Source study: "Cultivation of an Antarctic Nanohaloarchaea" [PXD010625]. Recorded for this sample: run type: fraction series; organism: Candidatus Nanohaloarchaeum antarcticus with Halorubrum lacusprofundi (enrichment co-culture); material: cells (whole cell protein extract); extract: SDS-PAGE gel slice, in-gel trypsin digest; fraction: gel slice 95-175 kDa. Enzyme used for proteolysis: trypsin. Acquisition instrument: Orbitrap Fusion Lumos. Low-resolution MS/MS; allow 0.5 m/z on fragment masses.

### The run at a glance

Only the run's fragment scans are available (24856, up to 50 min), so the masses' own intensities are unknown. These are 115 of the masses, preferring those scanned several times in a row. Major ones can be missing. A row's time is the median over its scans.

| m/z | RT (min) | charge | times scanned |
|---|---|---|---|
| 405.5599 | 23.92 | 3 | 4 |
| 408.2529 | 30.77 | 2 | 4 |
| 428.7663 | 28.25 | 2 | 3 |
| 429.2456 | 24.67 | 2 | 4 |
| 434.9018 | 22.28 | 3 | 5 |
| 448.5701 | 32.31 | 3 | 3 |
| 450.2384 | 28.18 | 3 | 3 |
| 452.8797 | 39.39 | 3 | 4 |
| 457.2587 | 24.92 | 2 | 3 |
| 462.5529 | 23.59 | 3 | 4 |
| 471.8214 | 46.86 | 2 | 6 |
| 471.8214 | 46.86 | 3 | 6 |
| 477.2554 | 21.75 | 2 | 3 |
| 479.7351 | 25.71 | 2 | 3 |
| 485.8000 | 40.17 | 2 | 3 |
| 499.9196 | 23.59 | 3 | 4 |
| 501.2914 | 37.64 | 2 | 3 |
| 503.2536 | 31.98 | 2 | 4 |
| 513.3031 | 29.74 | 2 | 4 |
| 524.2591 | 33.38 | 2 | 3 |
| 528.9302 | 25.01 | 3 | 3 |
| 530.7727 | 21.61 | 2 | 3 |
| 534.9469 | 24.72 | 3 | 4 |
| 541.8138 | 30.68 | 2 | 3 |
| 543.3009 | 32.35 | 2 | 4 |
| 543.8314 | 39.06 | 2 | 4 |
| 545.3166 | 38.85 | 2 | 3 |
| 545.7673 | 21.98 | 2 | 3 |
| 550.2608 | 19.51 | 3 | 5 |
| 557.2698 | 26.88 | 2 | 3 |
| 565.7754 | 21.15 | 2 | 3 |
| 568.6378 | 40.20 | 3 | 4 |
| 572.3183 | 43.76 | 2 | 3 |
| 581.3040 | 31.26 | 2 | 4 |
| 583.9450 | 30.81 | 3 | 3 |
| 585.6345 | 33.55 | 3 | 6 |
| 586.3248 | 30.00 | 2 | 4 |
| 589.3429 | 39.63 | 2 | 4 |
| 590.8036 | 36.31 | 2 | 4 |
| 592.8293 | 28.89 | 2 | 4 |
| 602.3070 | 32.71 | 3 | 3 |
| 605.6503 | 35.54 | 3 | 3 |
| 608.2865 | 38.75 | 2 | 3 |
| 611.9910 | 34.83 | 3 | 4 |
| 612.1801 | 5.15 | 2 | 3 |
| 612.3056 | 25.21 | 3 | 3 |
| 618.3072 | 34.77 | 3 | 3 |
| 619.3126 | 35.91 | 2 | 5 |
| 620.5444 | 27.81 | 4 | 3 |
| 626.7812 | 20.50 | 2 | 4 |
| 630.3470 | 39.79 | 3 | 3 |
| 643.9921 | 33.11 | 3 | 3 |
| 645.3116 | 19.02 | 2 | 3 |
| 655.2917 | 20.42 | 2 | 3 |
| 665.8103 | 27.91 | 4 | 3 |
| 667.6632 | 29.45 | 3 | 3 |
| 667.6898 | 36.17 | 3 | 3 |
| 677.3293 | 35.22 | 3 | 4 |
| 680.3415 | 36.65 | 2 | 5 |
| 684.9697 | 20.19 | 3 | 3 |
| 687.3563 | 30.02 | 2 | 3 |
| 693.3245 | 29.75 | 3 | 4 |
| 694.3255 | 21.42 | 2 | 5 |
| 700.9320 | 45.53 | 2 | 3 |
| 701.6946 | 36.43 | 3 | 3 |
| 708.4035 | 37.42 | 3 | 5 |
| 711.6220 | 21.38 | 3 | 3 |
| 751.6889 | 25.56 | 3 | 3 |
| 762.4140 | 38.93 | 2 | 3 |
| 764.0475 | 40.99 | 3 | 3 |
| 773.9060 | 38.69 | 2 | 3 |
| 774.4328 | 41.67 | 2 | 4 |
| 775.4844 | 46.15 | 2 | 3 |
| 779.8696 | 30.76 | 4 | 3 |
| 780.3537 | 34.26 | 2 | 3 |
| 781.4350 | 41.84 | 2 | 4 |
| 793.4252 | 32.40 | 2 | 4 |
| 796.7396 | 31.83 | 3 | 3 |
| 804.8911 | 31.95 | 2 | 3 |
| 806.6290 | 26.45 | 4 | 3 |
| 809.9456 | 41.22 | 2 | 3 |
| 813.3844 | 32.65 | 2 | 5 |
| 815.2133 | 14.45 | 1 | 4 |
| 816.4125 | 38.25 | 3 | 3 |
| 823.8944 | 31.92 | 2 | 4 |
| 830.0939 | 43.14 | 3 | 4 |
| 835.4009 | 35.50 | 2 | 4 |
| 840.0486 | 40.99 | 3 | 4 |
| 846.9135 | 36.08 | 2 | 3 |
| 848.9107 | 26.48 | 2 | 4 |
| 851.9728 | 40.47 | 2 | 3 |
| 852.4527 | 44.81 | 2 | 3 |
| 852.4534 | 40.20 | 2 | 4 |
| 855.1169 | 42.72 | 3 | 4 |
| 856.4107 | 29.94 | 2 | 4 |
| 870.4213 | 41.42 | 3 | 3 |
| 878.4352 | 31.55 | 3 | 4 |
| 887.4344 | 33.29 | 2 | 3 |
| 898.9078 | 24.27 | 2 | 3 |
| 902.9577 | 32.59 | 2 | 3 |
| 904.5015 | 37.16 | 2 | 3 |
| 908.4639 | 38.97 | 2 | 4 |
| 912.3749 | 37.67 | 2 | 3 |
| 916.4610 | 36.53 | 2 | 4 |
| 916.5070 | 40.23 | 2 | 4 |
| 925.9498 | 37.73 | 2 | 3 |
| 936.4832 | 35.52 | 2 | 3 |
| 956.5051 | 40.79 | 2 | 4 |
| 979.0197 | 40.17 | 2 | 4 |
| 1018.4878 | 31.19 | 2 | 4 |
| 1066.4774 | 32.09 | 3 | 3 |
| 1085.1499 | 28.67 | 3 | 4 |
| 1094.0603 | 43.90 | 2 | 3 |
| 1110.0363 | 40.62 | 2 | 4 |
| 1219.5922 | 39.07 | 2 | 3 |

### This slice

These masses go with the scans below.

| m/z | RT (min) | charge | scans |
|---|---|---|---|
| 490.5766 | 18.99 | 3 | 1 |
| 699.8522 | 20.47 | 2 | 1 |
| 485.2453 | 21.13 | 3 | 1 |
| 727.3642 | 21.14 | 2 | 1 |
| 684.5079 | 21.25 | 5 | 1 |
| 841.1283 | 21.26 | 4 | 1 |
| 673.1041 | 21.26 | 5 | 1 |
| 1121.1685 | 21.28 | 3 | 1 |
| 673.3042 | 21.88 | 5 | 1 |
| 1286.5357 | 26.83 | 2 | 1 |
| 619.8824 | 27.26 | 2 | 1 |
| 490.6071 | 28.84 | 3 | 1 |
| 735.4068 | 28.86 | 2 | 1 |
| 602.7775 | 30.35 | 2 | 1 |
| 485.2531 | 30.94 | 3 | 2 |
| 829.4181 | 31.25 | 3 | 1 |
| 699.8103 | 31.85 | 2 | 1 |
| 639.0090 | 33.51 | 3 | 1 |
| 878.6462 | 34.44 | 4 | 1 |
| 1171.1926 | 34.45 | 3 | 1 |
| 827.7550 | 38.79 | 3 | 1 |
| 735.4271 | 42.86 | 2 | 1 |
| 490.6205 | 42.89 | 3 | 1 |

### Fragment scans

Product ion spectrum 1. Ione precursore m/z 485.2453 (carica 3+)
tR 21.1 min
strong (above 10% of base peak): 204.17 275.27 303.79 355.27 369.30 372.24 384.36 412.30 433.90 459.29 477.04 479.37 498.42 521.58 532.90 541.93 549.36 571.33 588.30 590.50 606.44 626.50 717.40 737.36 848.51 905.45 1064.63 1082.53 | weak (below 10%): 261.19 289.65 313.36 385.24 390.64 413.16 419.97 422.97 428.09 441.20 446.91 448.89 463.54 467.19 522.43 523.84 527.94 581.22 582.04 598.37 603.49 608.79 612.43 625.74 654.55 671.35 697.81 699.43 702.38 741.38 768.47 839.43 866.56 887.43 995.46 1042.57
Proposed peptide: RGVVHGMEESPAGK - 99%
Peaks accounted for:
204.17: y2
275.27: y3
303.79: b6^2
313.36: b3
355.27: y4-NH3
369.30: b7^2
372.24: y4
412.30: b4
413.16: b4+i
433.90: b8^2
441.20: y5-H2O
459.29: y5
479.37: precursor-H2O^3
498.42: b9^2
521.58: y10^2
532.90: b10-H2O^2
541.93: b10^2
549.36: b5
571.33: y11^2 or y6-NH3
588.30: y6
590.50: b11^2
606.44: b6
625.74: b12^2
654.55: b13^2
717.40: y7
737.36: b7
848.51: y8
866.56: b8
887.43: y9-H2O
905.45: y9
995.46: b9
1042.57: y10
1082.53: b10

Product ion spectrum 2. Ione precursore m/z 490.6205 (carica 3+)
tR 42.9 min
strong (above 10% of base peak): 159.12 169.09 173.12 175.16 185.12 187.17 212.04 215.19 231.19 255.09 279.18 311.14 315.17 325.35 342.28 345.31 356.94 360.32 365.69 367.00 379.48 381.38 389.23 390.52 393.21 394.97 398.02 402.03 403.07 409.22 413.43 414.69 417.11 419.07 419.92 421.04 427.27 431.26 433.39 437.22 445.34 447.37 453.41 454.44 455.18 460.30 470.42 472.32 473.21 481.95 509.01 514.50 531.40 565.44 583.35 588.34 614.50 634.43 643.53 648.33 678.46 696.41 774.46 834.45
Proposed peptide: QIIDLIWGAALTR - 99%
Peaks accounted for:
159.12: immonium W
175.16: y1
389.23: y3
460.30: y4
470.42: b8^2
531.40: y5
583.35: b5
588.34: y6
648.33: b12^2
678.46: b6-H2O
696.41: b6
774.46: y7

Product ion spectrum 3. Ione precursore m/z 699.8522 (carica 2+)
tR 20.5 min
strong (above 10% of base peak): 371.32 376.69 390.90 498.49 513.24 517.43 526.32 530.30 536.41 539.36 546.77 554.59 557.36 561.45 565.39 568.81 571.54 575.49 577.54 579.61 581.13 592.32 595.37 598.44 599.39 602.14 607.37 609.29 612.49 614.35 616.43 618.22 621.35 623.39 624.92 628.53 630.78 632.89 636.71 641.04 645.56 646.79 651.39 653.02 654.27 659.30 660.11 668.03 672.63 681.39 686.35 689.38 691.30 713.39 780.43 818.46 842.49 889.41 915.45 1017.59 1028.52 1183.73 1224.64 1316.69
Proposed peptide: VVERNDEGEPVR - 90%
Peaks accounted for:
371.32: y3
536.41: y9^2
539.36: y5-H2O
557.36: y5
598.44: b5
686.35: y6
713.39: b6
842.49: b7
915.45: y8
1028.52: b9
1224.64: b11

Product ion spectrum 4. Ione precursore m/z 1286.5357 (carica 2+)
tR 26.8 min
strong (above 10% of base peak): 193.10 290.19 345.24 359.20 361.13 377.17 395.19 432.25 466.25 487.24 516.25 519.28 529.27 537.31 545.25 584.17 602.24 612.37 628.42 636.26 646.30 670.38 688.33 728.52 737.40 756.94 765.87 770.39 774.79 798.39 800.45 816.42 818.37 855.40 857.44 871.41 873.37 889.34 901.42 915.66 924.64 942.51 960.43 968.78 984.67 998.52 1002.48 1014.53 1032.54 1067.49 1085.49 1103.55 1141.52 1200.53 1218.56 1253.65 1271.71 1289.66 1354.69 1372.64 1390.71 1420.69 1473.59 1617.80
Proposed peptide: TLDGEGDGAGETDATTGSTEAVAASDSS - 99%
Peaks accounted for:
193.10: y2
395.19: y4
466.25: y5
516.25: b5
537.31: y6
636.26: y7
670.38: b7-H2O
688.33: b7
798.39: b9-H2O
816.42: b9
855.40: b10-H2O
873.37: b10
1002.48: b11
1085.49: b12-H2O
1103.55: b12
1200.53: b13-H2O
1218.56: b13
1289.66: b14
1354.69: y15
1372.64: b15-H2O
1390.71: b15

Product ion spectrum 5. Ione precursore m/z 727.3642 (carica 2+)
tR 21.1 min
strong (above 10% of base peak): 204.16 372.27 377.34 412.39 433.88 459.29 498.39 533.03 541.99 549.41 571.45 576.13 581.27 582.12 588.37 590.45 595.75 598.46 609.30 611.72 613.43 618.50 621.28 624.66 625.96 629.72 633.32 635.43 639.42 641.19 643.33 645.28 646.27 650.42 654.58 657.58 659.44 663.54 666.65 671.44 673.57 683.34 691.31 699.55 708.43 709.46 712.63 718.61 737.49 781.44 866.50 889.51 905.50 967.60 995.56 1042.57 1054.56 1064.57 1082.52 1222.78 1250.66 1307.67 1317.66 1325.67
Same neutral mass as scan 1, in a different charge state and at about the same time. Recurring here: that scan's b11^2, b12^2, b13^2, y2, y4, y5, y9 and y10.
Proposed peptide: RGVVHGMEESPAGK - 99%
Peaks accounted for:
204.16: y2
372.27: y4
412.39: b4
459.29: y5
541.99: b10^2
549.41: b5
571.45: y11^2
588.37: y6 or b6-H2O
590.45: b11^2
625.96: b12^2
654.58: b13^2
718.61: precursor-H2O^2
737.49: b7
866.50: b8
905.50: y9
995.56: b9
1042.57: y10
1064.57: b10-H2O
1082.52: b10
1250.66: b12
1307.67: b13

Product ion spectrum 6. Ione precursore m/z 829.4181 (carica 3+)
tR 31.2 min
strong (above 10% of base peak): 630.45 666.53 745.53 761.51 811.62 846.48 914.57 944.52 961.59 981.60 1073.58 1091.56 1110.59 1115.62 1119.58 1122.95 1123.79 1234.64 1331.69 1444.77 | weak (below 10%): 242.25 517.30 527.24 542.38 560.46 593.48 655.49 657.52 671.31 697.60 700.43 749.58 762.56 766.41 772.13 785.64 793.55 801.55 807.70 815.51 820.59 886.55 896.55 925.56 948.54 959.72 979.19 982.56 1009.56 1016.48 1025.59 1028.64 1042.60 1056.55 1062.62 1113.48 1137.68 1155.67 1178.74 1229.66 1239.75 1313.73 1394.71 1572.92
Proposed peptide: IQTNDQTLKIPDGTDTDLEAAAR - 99%
Peaks accounted for:
242.25: b2
517.30: y5
560.46: y11^2
630.45: y6
657.52: y13-H2O^2
666.53: y13^2
700.43: b6
745.53: y7
801.55: b7
846.48: y8
886.55: a8
896.55: b8-H2O
914.57: b8
944.52: y9-NH3
961.59: y9
1025.59: b9-NH3
1042.60: b9
1062.62: y10
1119.58: y11
1122.95: y21^2
1137.68: b10-H2O
1155.67: b10
1234.64: y12
1331.69: y13
1444.77: y14
1572.92: y15

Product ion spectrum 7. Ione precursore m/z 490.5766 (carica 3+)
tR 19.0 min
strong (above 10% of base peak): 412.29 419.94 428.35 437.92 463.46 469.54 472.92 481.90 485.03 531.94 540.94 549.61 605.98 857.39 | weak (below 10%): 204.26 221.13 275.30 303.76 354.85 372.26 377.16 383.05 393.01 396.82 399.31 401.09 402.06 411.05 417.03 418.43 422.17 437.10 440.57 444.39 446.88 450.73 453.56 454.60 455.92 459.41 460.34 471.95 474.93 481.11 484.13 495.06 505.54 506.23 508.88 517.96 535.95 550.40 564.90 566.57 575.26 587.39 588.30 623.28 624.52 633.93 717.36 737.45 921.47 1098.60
Relative to scan 1, the neutral mass is about 15.99 Da heavier. The peaks in common include scan 1's b4, y2, y4, y5 and y7. Shifted by that mass, divided by the ion's charge: scan 1's b7^2 to 377.16, b9^2 to 506.23, b10 to 1098.60, b12^2 to 633.93, y9 to 921.47.
Proposed peptide: RGVVHGM(ox)EESPAGK - 99%
Peaks accounted for:
204.26: y2
275.30: y3 or b5^2
372.26: y4
377.16: b7^2
412.29: b4
419.94: y12^3
459.41: y5
485.03: precursor-H2O^3
506.23: b9^2
540.94: b10-H2O^2
549.61: b10^2 or b5
633.93: b12^2
717.36: y7
921.47: y9
1098.60: b10

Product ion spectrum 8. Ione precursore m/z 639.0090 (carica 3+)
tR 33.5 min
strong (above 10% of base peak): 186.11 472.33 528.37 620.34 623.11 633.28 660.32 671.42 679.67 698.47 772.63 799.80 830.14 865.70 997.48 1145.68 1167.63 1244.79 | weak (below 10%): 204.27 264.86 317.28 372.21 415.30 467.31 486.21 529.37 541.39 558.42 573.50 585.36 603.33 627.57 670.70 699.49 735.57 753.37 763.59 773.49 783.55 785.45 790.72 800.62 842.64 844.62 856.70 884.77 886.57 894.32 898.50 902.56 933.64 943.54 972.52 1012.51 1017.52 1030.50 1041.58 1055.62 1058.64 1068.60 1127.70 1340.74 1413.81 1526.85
Proposed peptide: GKADGEIVSDVLREEIGK - 99%
Peaks accounted for:
186.11: b2
204.27: y2
317.28: y3
372.21: b4
472.33: y8^2
573.50: y10^2
620.34: y17^3
623.11: y11^2
633.28: precursor-H2O^3
671.42: b7
679.67: y12^2
753.37: b8-NH3
763.59: y14-H2O^2
772.63: y14^2
799.80: b15^2
830.14: y15^2
844.62: y7
856.70: b16^2 or y16-H2O^2
865.70: y16^2
884.77: b17^2
943.54: y8
972.52: b10
1041.58: y9-NH3
1058.64: y9
1127.70: y10-H2O
1145.68: y10
1167.63: b12-NH3
1244.79: y11
1340.74: b13
1526.85: y14-NH3

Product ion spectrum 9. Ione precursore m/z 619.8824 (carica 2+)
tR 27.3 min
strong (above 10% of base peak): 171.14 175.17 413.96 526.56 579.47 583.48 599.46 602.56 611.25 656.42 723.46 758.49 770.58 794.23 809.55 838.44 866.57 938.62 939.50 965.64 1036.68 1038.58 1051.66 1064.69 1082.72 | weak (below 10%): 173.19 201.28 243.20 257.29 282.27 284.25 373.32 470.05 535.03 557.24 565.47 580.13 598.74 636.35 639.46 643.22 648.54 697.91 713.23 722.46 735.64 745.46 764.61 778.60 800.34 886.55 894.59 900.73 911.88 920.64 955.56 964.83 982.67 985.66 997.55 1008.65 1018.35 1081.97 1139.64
Proposed peptide: AVLESRPIVVR - 99%
Peaks accounted for:
171.14: b2
175.17: y1
257.29: y2-NH3
284.25: b3
373.32: y3
413.96: y7^2
535.03: y9^2
565.47: y5-H2O
583.48: y5
611.25: precursor-H2O^2
639.46: b6-NH3
656.42: b6
722.46: y6-NH3
809.55: y7-NH3
866.57: b8
938.62: y8-NH3
955.56: y8
965.64: b9
1051.66: y9-NH3
1064.69: b10

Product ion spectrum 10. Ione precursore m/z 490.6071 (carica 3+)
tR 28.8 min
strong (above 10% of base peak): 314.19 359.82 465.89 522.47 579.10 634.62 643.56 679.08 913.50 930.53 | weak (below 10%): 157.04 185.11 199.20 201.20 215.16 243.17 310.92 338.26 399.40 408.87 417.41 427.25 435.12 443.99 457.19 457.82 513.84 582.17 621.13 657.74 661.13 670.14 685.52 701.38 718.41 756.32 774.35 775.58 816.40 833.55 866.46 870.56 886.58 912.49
Proposed peptide: LAELIPDATTNRR - 99%
Peaks accounted for:
157.04: y1-H2O or a2
185.11: b2
314.19: b3
359.82: y6^2
457.19: y8-NH3^2 or y8-H2O^2
465.89: y8^2
522.47: y9^2
579.10: y10^2
634.62: y11-H2O^2
643.56: y11^2
679.08: y12^2
718.41: y6
912.49: y8-H2O
913.50: y8-NH3
930.53: y8

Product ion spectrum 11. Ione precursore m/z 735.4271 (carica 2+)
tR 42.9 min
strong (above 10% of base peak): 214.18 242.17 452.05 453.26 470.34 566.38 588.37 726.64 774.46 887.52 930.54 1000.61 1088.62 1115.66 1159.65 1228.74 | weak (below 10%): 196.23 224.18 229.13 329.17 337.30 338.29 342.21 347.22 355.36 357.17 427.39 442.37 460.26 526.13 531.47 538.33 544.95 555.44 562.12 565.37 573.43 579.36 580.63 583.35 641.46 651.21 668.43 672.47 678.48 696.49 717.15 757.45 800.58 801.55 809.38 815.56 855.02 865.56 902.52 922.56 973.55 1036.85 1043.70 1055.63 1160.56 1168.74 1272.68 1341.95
Same neutral mass as scan 2, in a different charge state and at about the same time. The peaks in common include scan 2's b5, b6, y4, y5, y6 and y7.
Proposed peptide: QIIDLIWGAALTR - 98%
Peaks accounted for:
214.18: a2
224.18: b2-H2O
242.17: b2
337.30: b3-H2O
338.29: b3-NH3
355.36: b3
453.26: b4-NH3
460.26: y4
470.34: b4
531.47: y5
555.44: a5
565.37: b5-H2O
566.38: b5-NH3
583.35: b5
588.37: y6
668.43: a6
678.48: b6-H2O
696.49: b6
726.64: precursor-H2O^2
757.45: y7-NH3
774.46: y7
865.56: b7-NH3
887.52: y8
922.56: b8-NH3
1000.61: y9
1115.66: y10
1228.74: y11
1341.95: y12

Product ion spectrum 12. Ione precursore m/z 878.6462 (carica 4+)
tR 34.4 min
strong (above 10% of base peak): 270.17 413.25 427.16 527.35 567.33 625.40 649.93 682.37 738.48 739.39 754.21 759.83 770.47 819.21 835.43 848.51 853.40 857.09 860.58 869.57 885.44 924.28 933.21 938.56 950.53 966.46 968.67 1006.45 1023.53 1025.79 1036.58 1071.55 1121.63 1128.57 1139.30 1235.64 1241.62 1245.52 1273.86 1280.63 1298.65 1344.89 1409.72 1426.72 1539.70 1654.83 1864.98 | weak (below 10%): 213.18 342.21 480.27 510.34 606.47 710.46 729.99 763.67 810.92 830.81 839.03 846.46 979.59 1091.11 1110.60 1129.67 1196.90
Proposed peptide: VHGADSGDNLGPDPEDAPIDLQGLGWDNEHGEGK - 99%
Peaks accounted for:
427.16: b9^2
480.27: b5
510.34: y5-NH3
527.35: y5
567.33: b6
649.93: y12^2
739.39: b8
759.83: y21^3
770.47: y7
830.81: y23^3
835.43: b9-H2O
853.40: b9
885.44: y8
933.21: y17^2
938.56: a10
966.46: b10
968.67: y18^2
1006.45: b11-NH3
1023.53: b11
1071.55: y9
1110.60: y10-H2O
1128.57: y10
1129.67: y10+i
1139.30: y21^2
1196.90: y22^2
1235.64: b13
1241.62: y11
1245.52: y23^2
1273.86: y24^2
1280.63: y12-H2O
1298.65: y12
1409.72: y13-NH3
1426.72: y13
1539.70: y14
1654.83: y15
1864.98: y17

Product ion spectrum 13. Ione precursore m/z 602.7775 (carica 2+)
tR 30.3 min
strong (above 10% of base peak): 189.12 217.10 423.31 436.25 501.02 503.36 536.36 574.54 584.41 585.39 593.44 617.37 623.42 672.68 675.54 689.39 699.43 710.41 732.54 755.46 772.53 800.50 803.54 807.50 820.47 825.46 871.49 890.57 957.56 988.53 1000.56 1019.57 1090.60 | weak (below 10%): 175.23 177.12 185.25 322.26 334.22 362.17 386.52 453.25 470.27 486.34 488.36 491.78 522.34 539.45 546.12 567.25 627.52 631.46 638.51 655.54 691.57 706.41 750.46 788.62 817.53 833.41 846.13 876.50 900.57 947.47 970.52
Proposed peptide: DTYDSSLTFR - 99%
Peaks accounted for:
175.23: y1
189.12: a2
217.10: b2
322.26: y2
362.17: b3-H2O
423.31: y3
536.36: y4
623.42: y5
710.41: y6
825.46: y7
970.52: y8-H2O
988.53: y8

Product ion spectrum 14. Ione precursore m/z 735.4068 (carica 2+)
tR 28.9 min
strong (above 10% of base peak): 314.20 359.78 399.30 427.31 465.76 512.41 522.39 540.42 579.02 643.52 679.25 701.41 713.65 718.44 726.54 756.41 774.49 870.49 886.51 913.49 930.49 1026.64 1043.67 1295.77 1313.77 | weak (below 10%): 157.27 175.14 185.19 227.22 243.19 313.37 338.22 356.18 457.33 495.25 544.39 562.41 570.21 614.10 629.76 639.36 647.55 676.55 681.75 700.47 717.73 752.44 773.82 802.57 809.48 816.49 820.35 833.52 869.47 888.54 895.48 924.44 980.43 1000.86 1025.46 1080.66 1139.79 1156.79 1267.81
Same neutral mass as scan 10, in a different charge state and at about the same time. Recurring here: scan 10's b3, y6, y6^2, y8, y8^2, y10^2, y11^2 and y12^2.
Proposed peptide: LAELIPDATTNRR - 99%
Peaks accounted for:
175.14: y1
185.19: b2
314.20: b3
359.78: y6^2
399.30: a4
427.31: b4
465.76: y8^2
512.41: a5
522.39: b5-H2O
540.42: b5
579.02: y10^2
643.52: y11^2
647.55: y5
679.25: y12^2
700.47: y6-H2O
701.41: y6-NH3
718.44: y6
726.54: precursor-H2O^2
752.44: b7
816.49: y7-NH3
833.52: y7
913.49: y8-NH3
924.44: b9
930.49: y8
1026.64: y9-NH3
1043.67: y9
1156.79: y10
1295.77: b12

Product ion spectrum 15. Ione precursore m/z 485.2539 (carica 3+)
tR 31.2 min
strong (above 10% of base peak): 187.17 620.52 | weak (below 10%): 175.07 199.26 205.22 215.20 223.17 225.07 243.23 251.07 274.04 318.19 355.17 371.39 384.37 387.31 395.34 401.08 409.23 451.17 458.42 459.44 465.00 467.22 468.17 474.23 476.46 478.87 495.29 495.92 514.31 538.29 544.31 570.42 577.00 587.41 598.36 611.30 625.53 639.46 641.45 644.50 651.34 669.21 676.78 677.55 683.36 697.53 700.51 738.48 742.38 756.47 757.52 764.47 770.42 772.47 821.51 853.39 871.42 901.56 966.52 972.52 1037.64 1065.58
Proposed peptide: TLSYAEMRDIVR - 99%
Peaks accounted for:
187.17: a2
215.20: b2
387.31: y3
395.34: y6^2
495.29: y8^2
577.00: y9^2
611.30: y10-H2O^2
620.52: y10^2
641.45: y5-NH3
676.78: y11^2
772.47: y6-NH3
972.52: y8-NH3

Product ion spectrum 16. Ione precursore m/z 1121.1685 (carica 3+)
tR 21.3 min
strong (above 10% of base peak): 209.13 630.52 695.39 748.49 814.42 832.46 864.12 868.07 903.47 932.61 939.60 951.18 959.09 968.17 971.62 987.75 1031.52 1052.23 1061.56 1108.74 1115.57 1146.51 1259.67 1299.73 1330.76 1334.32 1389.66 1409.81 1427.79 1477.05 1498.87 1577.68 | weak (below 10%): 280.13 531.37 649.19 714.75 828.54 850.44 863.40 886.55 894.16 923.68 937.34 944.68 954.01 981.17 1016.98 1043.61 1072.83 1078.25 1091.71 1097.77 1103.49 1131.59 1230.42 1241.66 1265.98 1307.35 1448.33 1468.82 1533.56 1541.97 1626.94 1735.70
Proposed peptide: AHAEGGGDHAGADAGDSGSDKAPAPTPTDVGSSDRK - 99%
Peaks accounted for:
209.13: b2
280.13: b3
531.37: y10^2
630.52: y12^2
695.39: b8
714.75: y14^2
748.49: y7
814.42: b9-H2O
832.46: b9
863.40: y8
903.47: b10
923.68: b21-H2O^2
932.61: b21^2
959.09: b22-H2O^2
968.17: b22^2
1031.52: b12
1052.23: b24^2 or y34^3
1061.56: y10
1097.77: y35^3
1108.74: y23^2
1115.57: precursor-H2O^3
1146.51: b13
1230.42: y26^2
1259.67: y12
1265.98: y27^2
1330.76: y13
1334.32: y28^2
1389.66: b16
1409.81: y14-H2O
1427.79: y14
1498.87: y15
1533.56: b18
1541.97: y33^2
1577.68: y34^2
1626.94: y16
1735.70: b20

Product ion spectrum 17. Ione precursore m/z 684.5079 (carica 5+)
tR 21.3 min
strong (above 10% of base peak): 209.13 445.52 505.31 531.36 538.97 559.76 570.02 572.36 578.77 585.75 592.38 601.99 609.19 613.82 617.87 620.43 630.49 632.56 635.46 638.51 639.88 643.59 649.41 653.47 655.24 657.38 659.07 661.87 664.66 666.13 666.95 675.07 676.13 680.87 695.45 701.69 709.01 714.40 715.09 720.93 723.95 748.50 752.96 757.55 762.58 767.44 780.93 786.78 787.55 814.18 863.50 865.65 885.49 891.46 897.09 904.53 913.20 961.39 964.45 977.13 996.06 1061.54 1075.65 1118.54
Proposed peptide: AHAEGGGDH(cam)AGADAGDSGSDKAPAPTPTDVGSSDRK - 20%; AHAEGGGDHAGADAGD(cam)SGSDKAPAPTPTDVGSSDRK - 15%; AHAEGGGDHAGAD(cam)AGDSGSDKAPAPTPTDVGSSDRK - 10%; (cam)-AHAEGGGDHAGADAGDSGSDKAPAPTPTDVGSSDRK - 10%
These differ only in where the modification sits.
Peaks accounted for (first sequence):
209.13: b2
445.52: b9^2
505.31: y4
531.36: y10^2 or b18^3
592.38: y5
630.49: y12^2
649.41: y6
664.66: b22^3
680.87: precursor-H2O^5
695.45: b8
714.40: y14^2
720.93: b24^3
723.95: b16^2
748.50: y7
767.44: b17^2
786.78: b26^3 or b18-H2O^2
814.18: y16^2
863.50: y8
897.09: b20^2
964.45: y9
1061.54: y10

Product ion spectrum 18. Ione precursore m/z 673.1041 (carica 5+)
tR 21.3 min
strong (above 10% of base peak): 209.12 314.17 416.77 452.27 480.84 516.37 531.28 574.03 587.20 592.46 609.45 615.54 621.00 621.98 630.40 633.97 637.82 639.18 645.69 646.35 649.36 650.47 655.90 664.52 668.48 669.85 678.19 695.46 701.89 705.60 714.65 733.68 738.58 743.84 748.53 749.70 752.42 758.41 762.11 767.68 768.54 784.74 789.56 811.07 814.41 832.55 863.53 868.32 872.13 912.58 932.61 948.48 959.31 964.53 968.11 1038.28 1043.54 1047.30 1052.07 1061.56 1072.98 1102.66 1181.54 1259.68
The same neutral mass as scan 16, at another charge and at about the same time. Shared peaks include that scan's b22^2, y7, y8, y10, y10^2, y12, y12^2 and y14^2.
Proposed peptide: AHAEGGGDHAGADAGDSGSDKAPAPTPTDVGSSDRK - 99%
Peaks accounted for:
209.12: b2
416.77: b9^2
452.27: b10^2
480.84: b11^2
516.37: b12^2
531.28: y10^2
574.03: b13^2
592.46: y5
609.45: b14^2
630.40: y12^2
637.82: b15^2
649.36: y6
650.47: y6+i
669.85: precursor-H2O^5
678.19: b23^3
695.46: b16^2 or b8
701.89: b24^3
714.65: y14^2
748.53: y7
749.70: y7+i
758.41: b18-H2O^2
767.68: b18^2 or b26^3
811.07: b19^2
814.41: b9-H2O
863.53: y8
868.32: b20^2
932.61: b21^2
964.53: y9
968.11: b22^2
1052.07: b24^2 or y34^3
1061.56: y10
1072.98: y22^2
1259.68: y12

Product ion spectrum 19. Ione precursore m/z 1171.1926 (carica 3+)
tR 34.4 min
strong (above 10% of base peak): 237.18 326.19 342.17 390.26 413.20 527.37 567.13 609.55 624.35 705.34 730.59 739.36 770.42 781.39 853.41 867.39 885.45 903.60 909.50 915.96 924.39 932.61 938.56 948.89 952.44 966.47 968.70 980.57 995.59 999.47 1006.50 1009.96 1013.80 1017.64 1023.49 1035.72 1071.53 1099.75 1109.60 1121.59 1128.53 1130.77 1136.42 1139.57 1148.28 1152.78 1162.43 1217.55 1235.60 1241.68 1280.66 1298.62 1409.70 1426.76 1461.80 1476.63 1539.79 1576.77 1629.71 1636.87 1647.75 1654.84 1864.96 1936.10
Same neutral mass as scan 12, in a different charge state and at about the same time. Shared peaks include that scan's y10, y11, y12, y13, y14, y15, y17 and y18^2.
Proposed peptide: VHGADSGDNLGPDPEDAPIDLQGLGWDNEHGEGK - 99%
Peaks accounted for:
237.18: b2
390.26: y4
527.37: y5
624.35: b7
739.36: b8
770.42: y7
853.41: b9
867.39: y8-H2O
885.45: y8
966.47: b10
968.70: y18^2
1006.50: b11-NH3
1023.49: b11
1071.53: y9
1128.53: y10
1136.42: b23^2
1217.55: b13-H2O
1235.60: b13
1241.68: y11
1280.66: y12-H2O
1298.62: y12
1409.70: y13-NH3
1426.76: y13
1461.80: b15
1539.79: y14
1576.77: b16
1636.87: y15-H2O
1647.75: b17
1654.84: y15
1864.96: y17
1936.10: y18

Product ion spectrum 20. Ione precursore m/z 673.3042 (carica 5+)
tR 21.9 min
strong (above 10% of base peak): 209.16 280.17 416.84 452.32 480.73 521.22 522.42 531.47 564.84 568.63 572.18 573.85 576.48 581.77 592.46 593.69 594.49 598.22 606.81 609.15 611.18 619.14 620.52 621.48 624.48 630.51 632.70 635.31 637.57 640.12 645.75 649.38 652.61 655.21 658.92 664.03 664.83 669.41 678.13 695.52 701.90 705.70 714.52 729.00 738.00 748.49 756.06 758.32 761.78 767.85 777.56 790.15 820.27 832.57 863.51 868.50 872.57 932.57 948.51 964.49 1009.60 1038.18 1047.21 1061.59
Proposed peptide: AHAEGGGDHAGADAGDSGSDKAPAPTPTDVGSSDRK picked at isotope +1 - 99%
Peaks accounted for:
209.16: b2
280.17: b3
416.84: b9^2
452.32: b10^2
480.73: b11^2
531.47: y10^2
573.85: b13^2
592.46: y5
630.51: y12^2
645.75: b22^3
649.38: y6
695.52: b16^2
701.90: b24^3
714.52: y14^2
748.49: y7
758.32: b18-H2O^2
863.51: y8
868.50: b20^2
932.57: b21^2
964.49: y9
1061.59: y10

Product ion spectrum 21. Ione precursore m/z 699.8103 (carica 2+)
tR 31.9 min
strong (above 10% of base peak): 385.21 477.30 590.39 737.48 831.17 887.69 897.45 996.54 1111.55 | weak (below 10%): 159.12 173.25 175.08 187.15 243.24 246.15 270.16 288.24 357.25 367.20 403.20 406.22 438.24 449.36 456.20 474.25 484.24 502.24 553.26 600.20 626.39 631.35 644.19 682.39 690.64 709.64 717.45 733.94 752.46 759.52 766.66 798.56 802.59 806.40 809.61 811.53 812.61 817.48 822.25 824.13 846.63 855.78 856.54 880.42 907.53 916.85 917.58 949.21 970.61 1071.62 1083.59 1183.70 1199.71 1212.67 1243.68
Proposed peptide: EGTDVC(cam)FLAC(cam)AR - 99%
Peaks accounted for:
159.12: a2
175.08: y1
187.15: b2
246.15: y2
270.16: b3-H2O
288.24: b3
385.21: b4-H2O
403.20: b4
406.22: y3
449.36: y7^2
474.25: a5
477.30: y4
484.24: b5-H2O
502.24: b5
590.39: y5
644.19: b6-H2O
737.48: y6
880.42: y7-NH3
897.45: y7
996.54: y8
1111.55: y9
1212.67: y10

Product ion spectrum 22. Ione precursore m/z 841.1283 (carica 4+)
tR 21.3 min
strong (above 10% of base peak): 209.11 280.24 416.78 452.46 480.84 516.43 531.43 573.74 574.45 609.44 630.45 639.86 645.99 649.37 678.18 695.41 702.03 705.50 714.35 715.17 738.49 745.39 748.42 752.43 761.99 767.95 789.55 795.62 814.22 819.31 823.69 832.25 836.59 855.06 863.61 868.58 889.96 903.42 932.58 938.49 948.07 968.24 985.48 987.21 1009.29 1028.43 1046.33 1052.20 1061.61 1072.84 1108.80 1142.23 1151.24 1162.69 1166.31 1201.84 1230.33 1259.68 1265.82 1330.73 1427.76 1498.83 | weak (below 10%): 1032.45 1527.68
Same neutral mass as scan 18, in a different charge state and at about the same time. Recurring here: that scan's b22^2, y6, y7, y8, y10, y10^2, y12 and y12^2.
Proposed peptide: AHAEGGGDHAGADAGDSGSDKAPAPTPTDVGSSDRK - 99%
Peaks accounted for:
209.11: b2
280.24: b3
416.78: b9^2
452.46: b10^2
480.84: b11^2
516.43: b12^2
531.43: y10^2
573.74: b13^2
609.44: b14^2
630.45: y12^2
645.99: b22^3
649.37: y6
695.41: b8 or b16^2
748.42: y7
832.25: b9
863.61: y8
868.58: b20^2
889.96: y28^3
903.42: b10
932.58: b21^2
968.24: b22^2
985.48: y32^3
987.21: y20^2
1028.43: y33^3
1052.20: b24^2 or y34^3
1061.61: y10
1072.84: b35^3 or y22^2
1108.80: y23^2
1142.23: b26-H2O^2
1151.24: b26^2
1162.69: y11
1166.31: y24^2
1201.84: y25^2
1230.33: y26^2
1259.68: y12
1265.82: y27^2
1330.73: y13
1427.76: y14
1498.83: y15

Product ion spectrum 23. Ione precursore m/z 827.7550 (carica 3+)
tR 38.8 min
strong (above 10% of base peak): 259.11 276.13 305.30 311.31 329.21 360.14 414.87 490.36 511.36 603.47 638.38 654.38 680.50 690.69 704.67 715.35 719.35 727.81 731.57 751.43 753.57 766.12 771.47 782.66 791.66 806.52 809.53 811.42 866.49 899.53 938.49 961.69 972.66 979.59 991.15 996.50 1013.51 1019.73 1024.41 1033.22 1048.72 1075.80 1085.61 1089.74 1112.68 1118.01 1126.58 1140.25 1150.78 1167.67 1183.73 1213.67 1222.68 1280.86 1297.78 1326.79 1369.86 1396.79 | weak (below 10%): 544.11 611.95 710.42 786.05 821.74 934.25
Proposed peptide: GVFQPLEWQVNAVNAPQIAEDR - 99%
Peaks accounted for:
414.87: y7^2
490.36: y4
511.36: b5-H2O
603.47: y5
731.57: y6
771.47: b7
811.42: y7-NH3
899.53: y8
996.50: y9-NH3 or b18^2
1013.51: y9
1085.61: b9
1089.74: y19^2
1112.68: y10
1167.67: b10-NH3
1183.73: y11
1297.78: y12
1369.86: b12
1396.79: y13

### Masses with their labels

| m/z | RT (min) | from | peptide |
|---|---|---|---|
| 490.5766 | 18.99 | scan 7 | RGVVHGM(ox)EESPAGK |
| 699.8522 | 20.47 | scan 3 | VVERNDEGEPVR |
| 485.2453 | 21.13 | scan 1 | RGVVHGMEESPAGK |
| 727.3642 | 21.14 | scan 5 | RGVVHGMEESPAGK |
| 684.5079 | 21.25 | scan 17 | AHAEGGGDH(cam)AGADAGDSGSDKAPAPTPTDVGSSDRK (only a guess) |
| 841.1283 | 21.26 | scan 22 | AHAEGGGDHAGADAGDSGSDKAPAPTPTDVGSSDRK |
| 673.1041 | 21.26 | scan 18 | AHAEGGGDHAGADAGDSGSDKAPAPTPTDVGSSDRK |
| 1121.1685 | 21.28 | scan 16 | AHAEGGGDHAGADAGDSGSDKAPAPTPTDVGSSDRK |
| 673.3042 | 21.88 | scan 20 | AHAEGGGDHAGADAGDSGSDKAPAPTPTDVGSSDRK picked at isotope +1 |
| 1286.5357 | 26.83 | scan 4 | TLDGEGDGAGETDATTGSTEAVAASDSS |
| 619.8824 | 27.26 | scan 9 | AVLESRPIVVR |
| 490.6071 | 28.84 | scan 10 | LAELIPDATTNRR |
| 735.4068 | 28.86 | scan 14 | LAELIPDATTNRR |
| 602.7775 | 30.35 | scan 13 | DTYDSSLTFR |
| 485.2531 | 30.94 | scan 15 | TLSYAEMRDIVR |
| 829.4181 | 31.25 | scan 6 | IQTNDQTLKIPDGTDTDLEAAAR |
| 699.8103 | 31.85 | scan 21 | EGTDVC(cam)FLAC(cam)AR |
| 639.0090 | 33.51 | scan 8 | GKADGEIVSDVLREEIGK |
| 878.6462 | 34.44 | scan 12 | VHGADSGDNLGPDPEDAPIDLQGLGWDNEHGEGK |
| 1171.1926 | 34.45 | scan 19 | VHGADSGDNLGPDPEDAPIDLQGLGWDNEHGEGK |
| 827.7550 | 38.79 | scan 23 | GVFQPLEWQVNAVNAPQIAEDR |
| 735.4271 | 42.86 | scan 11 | QIIDLIWGAALTR |
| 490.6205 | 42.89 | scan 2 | QIIDLIWGAALTR |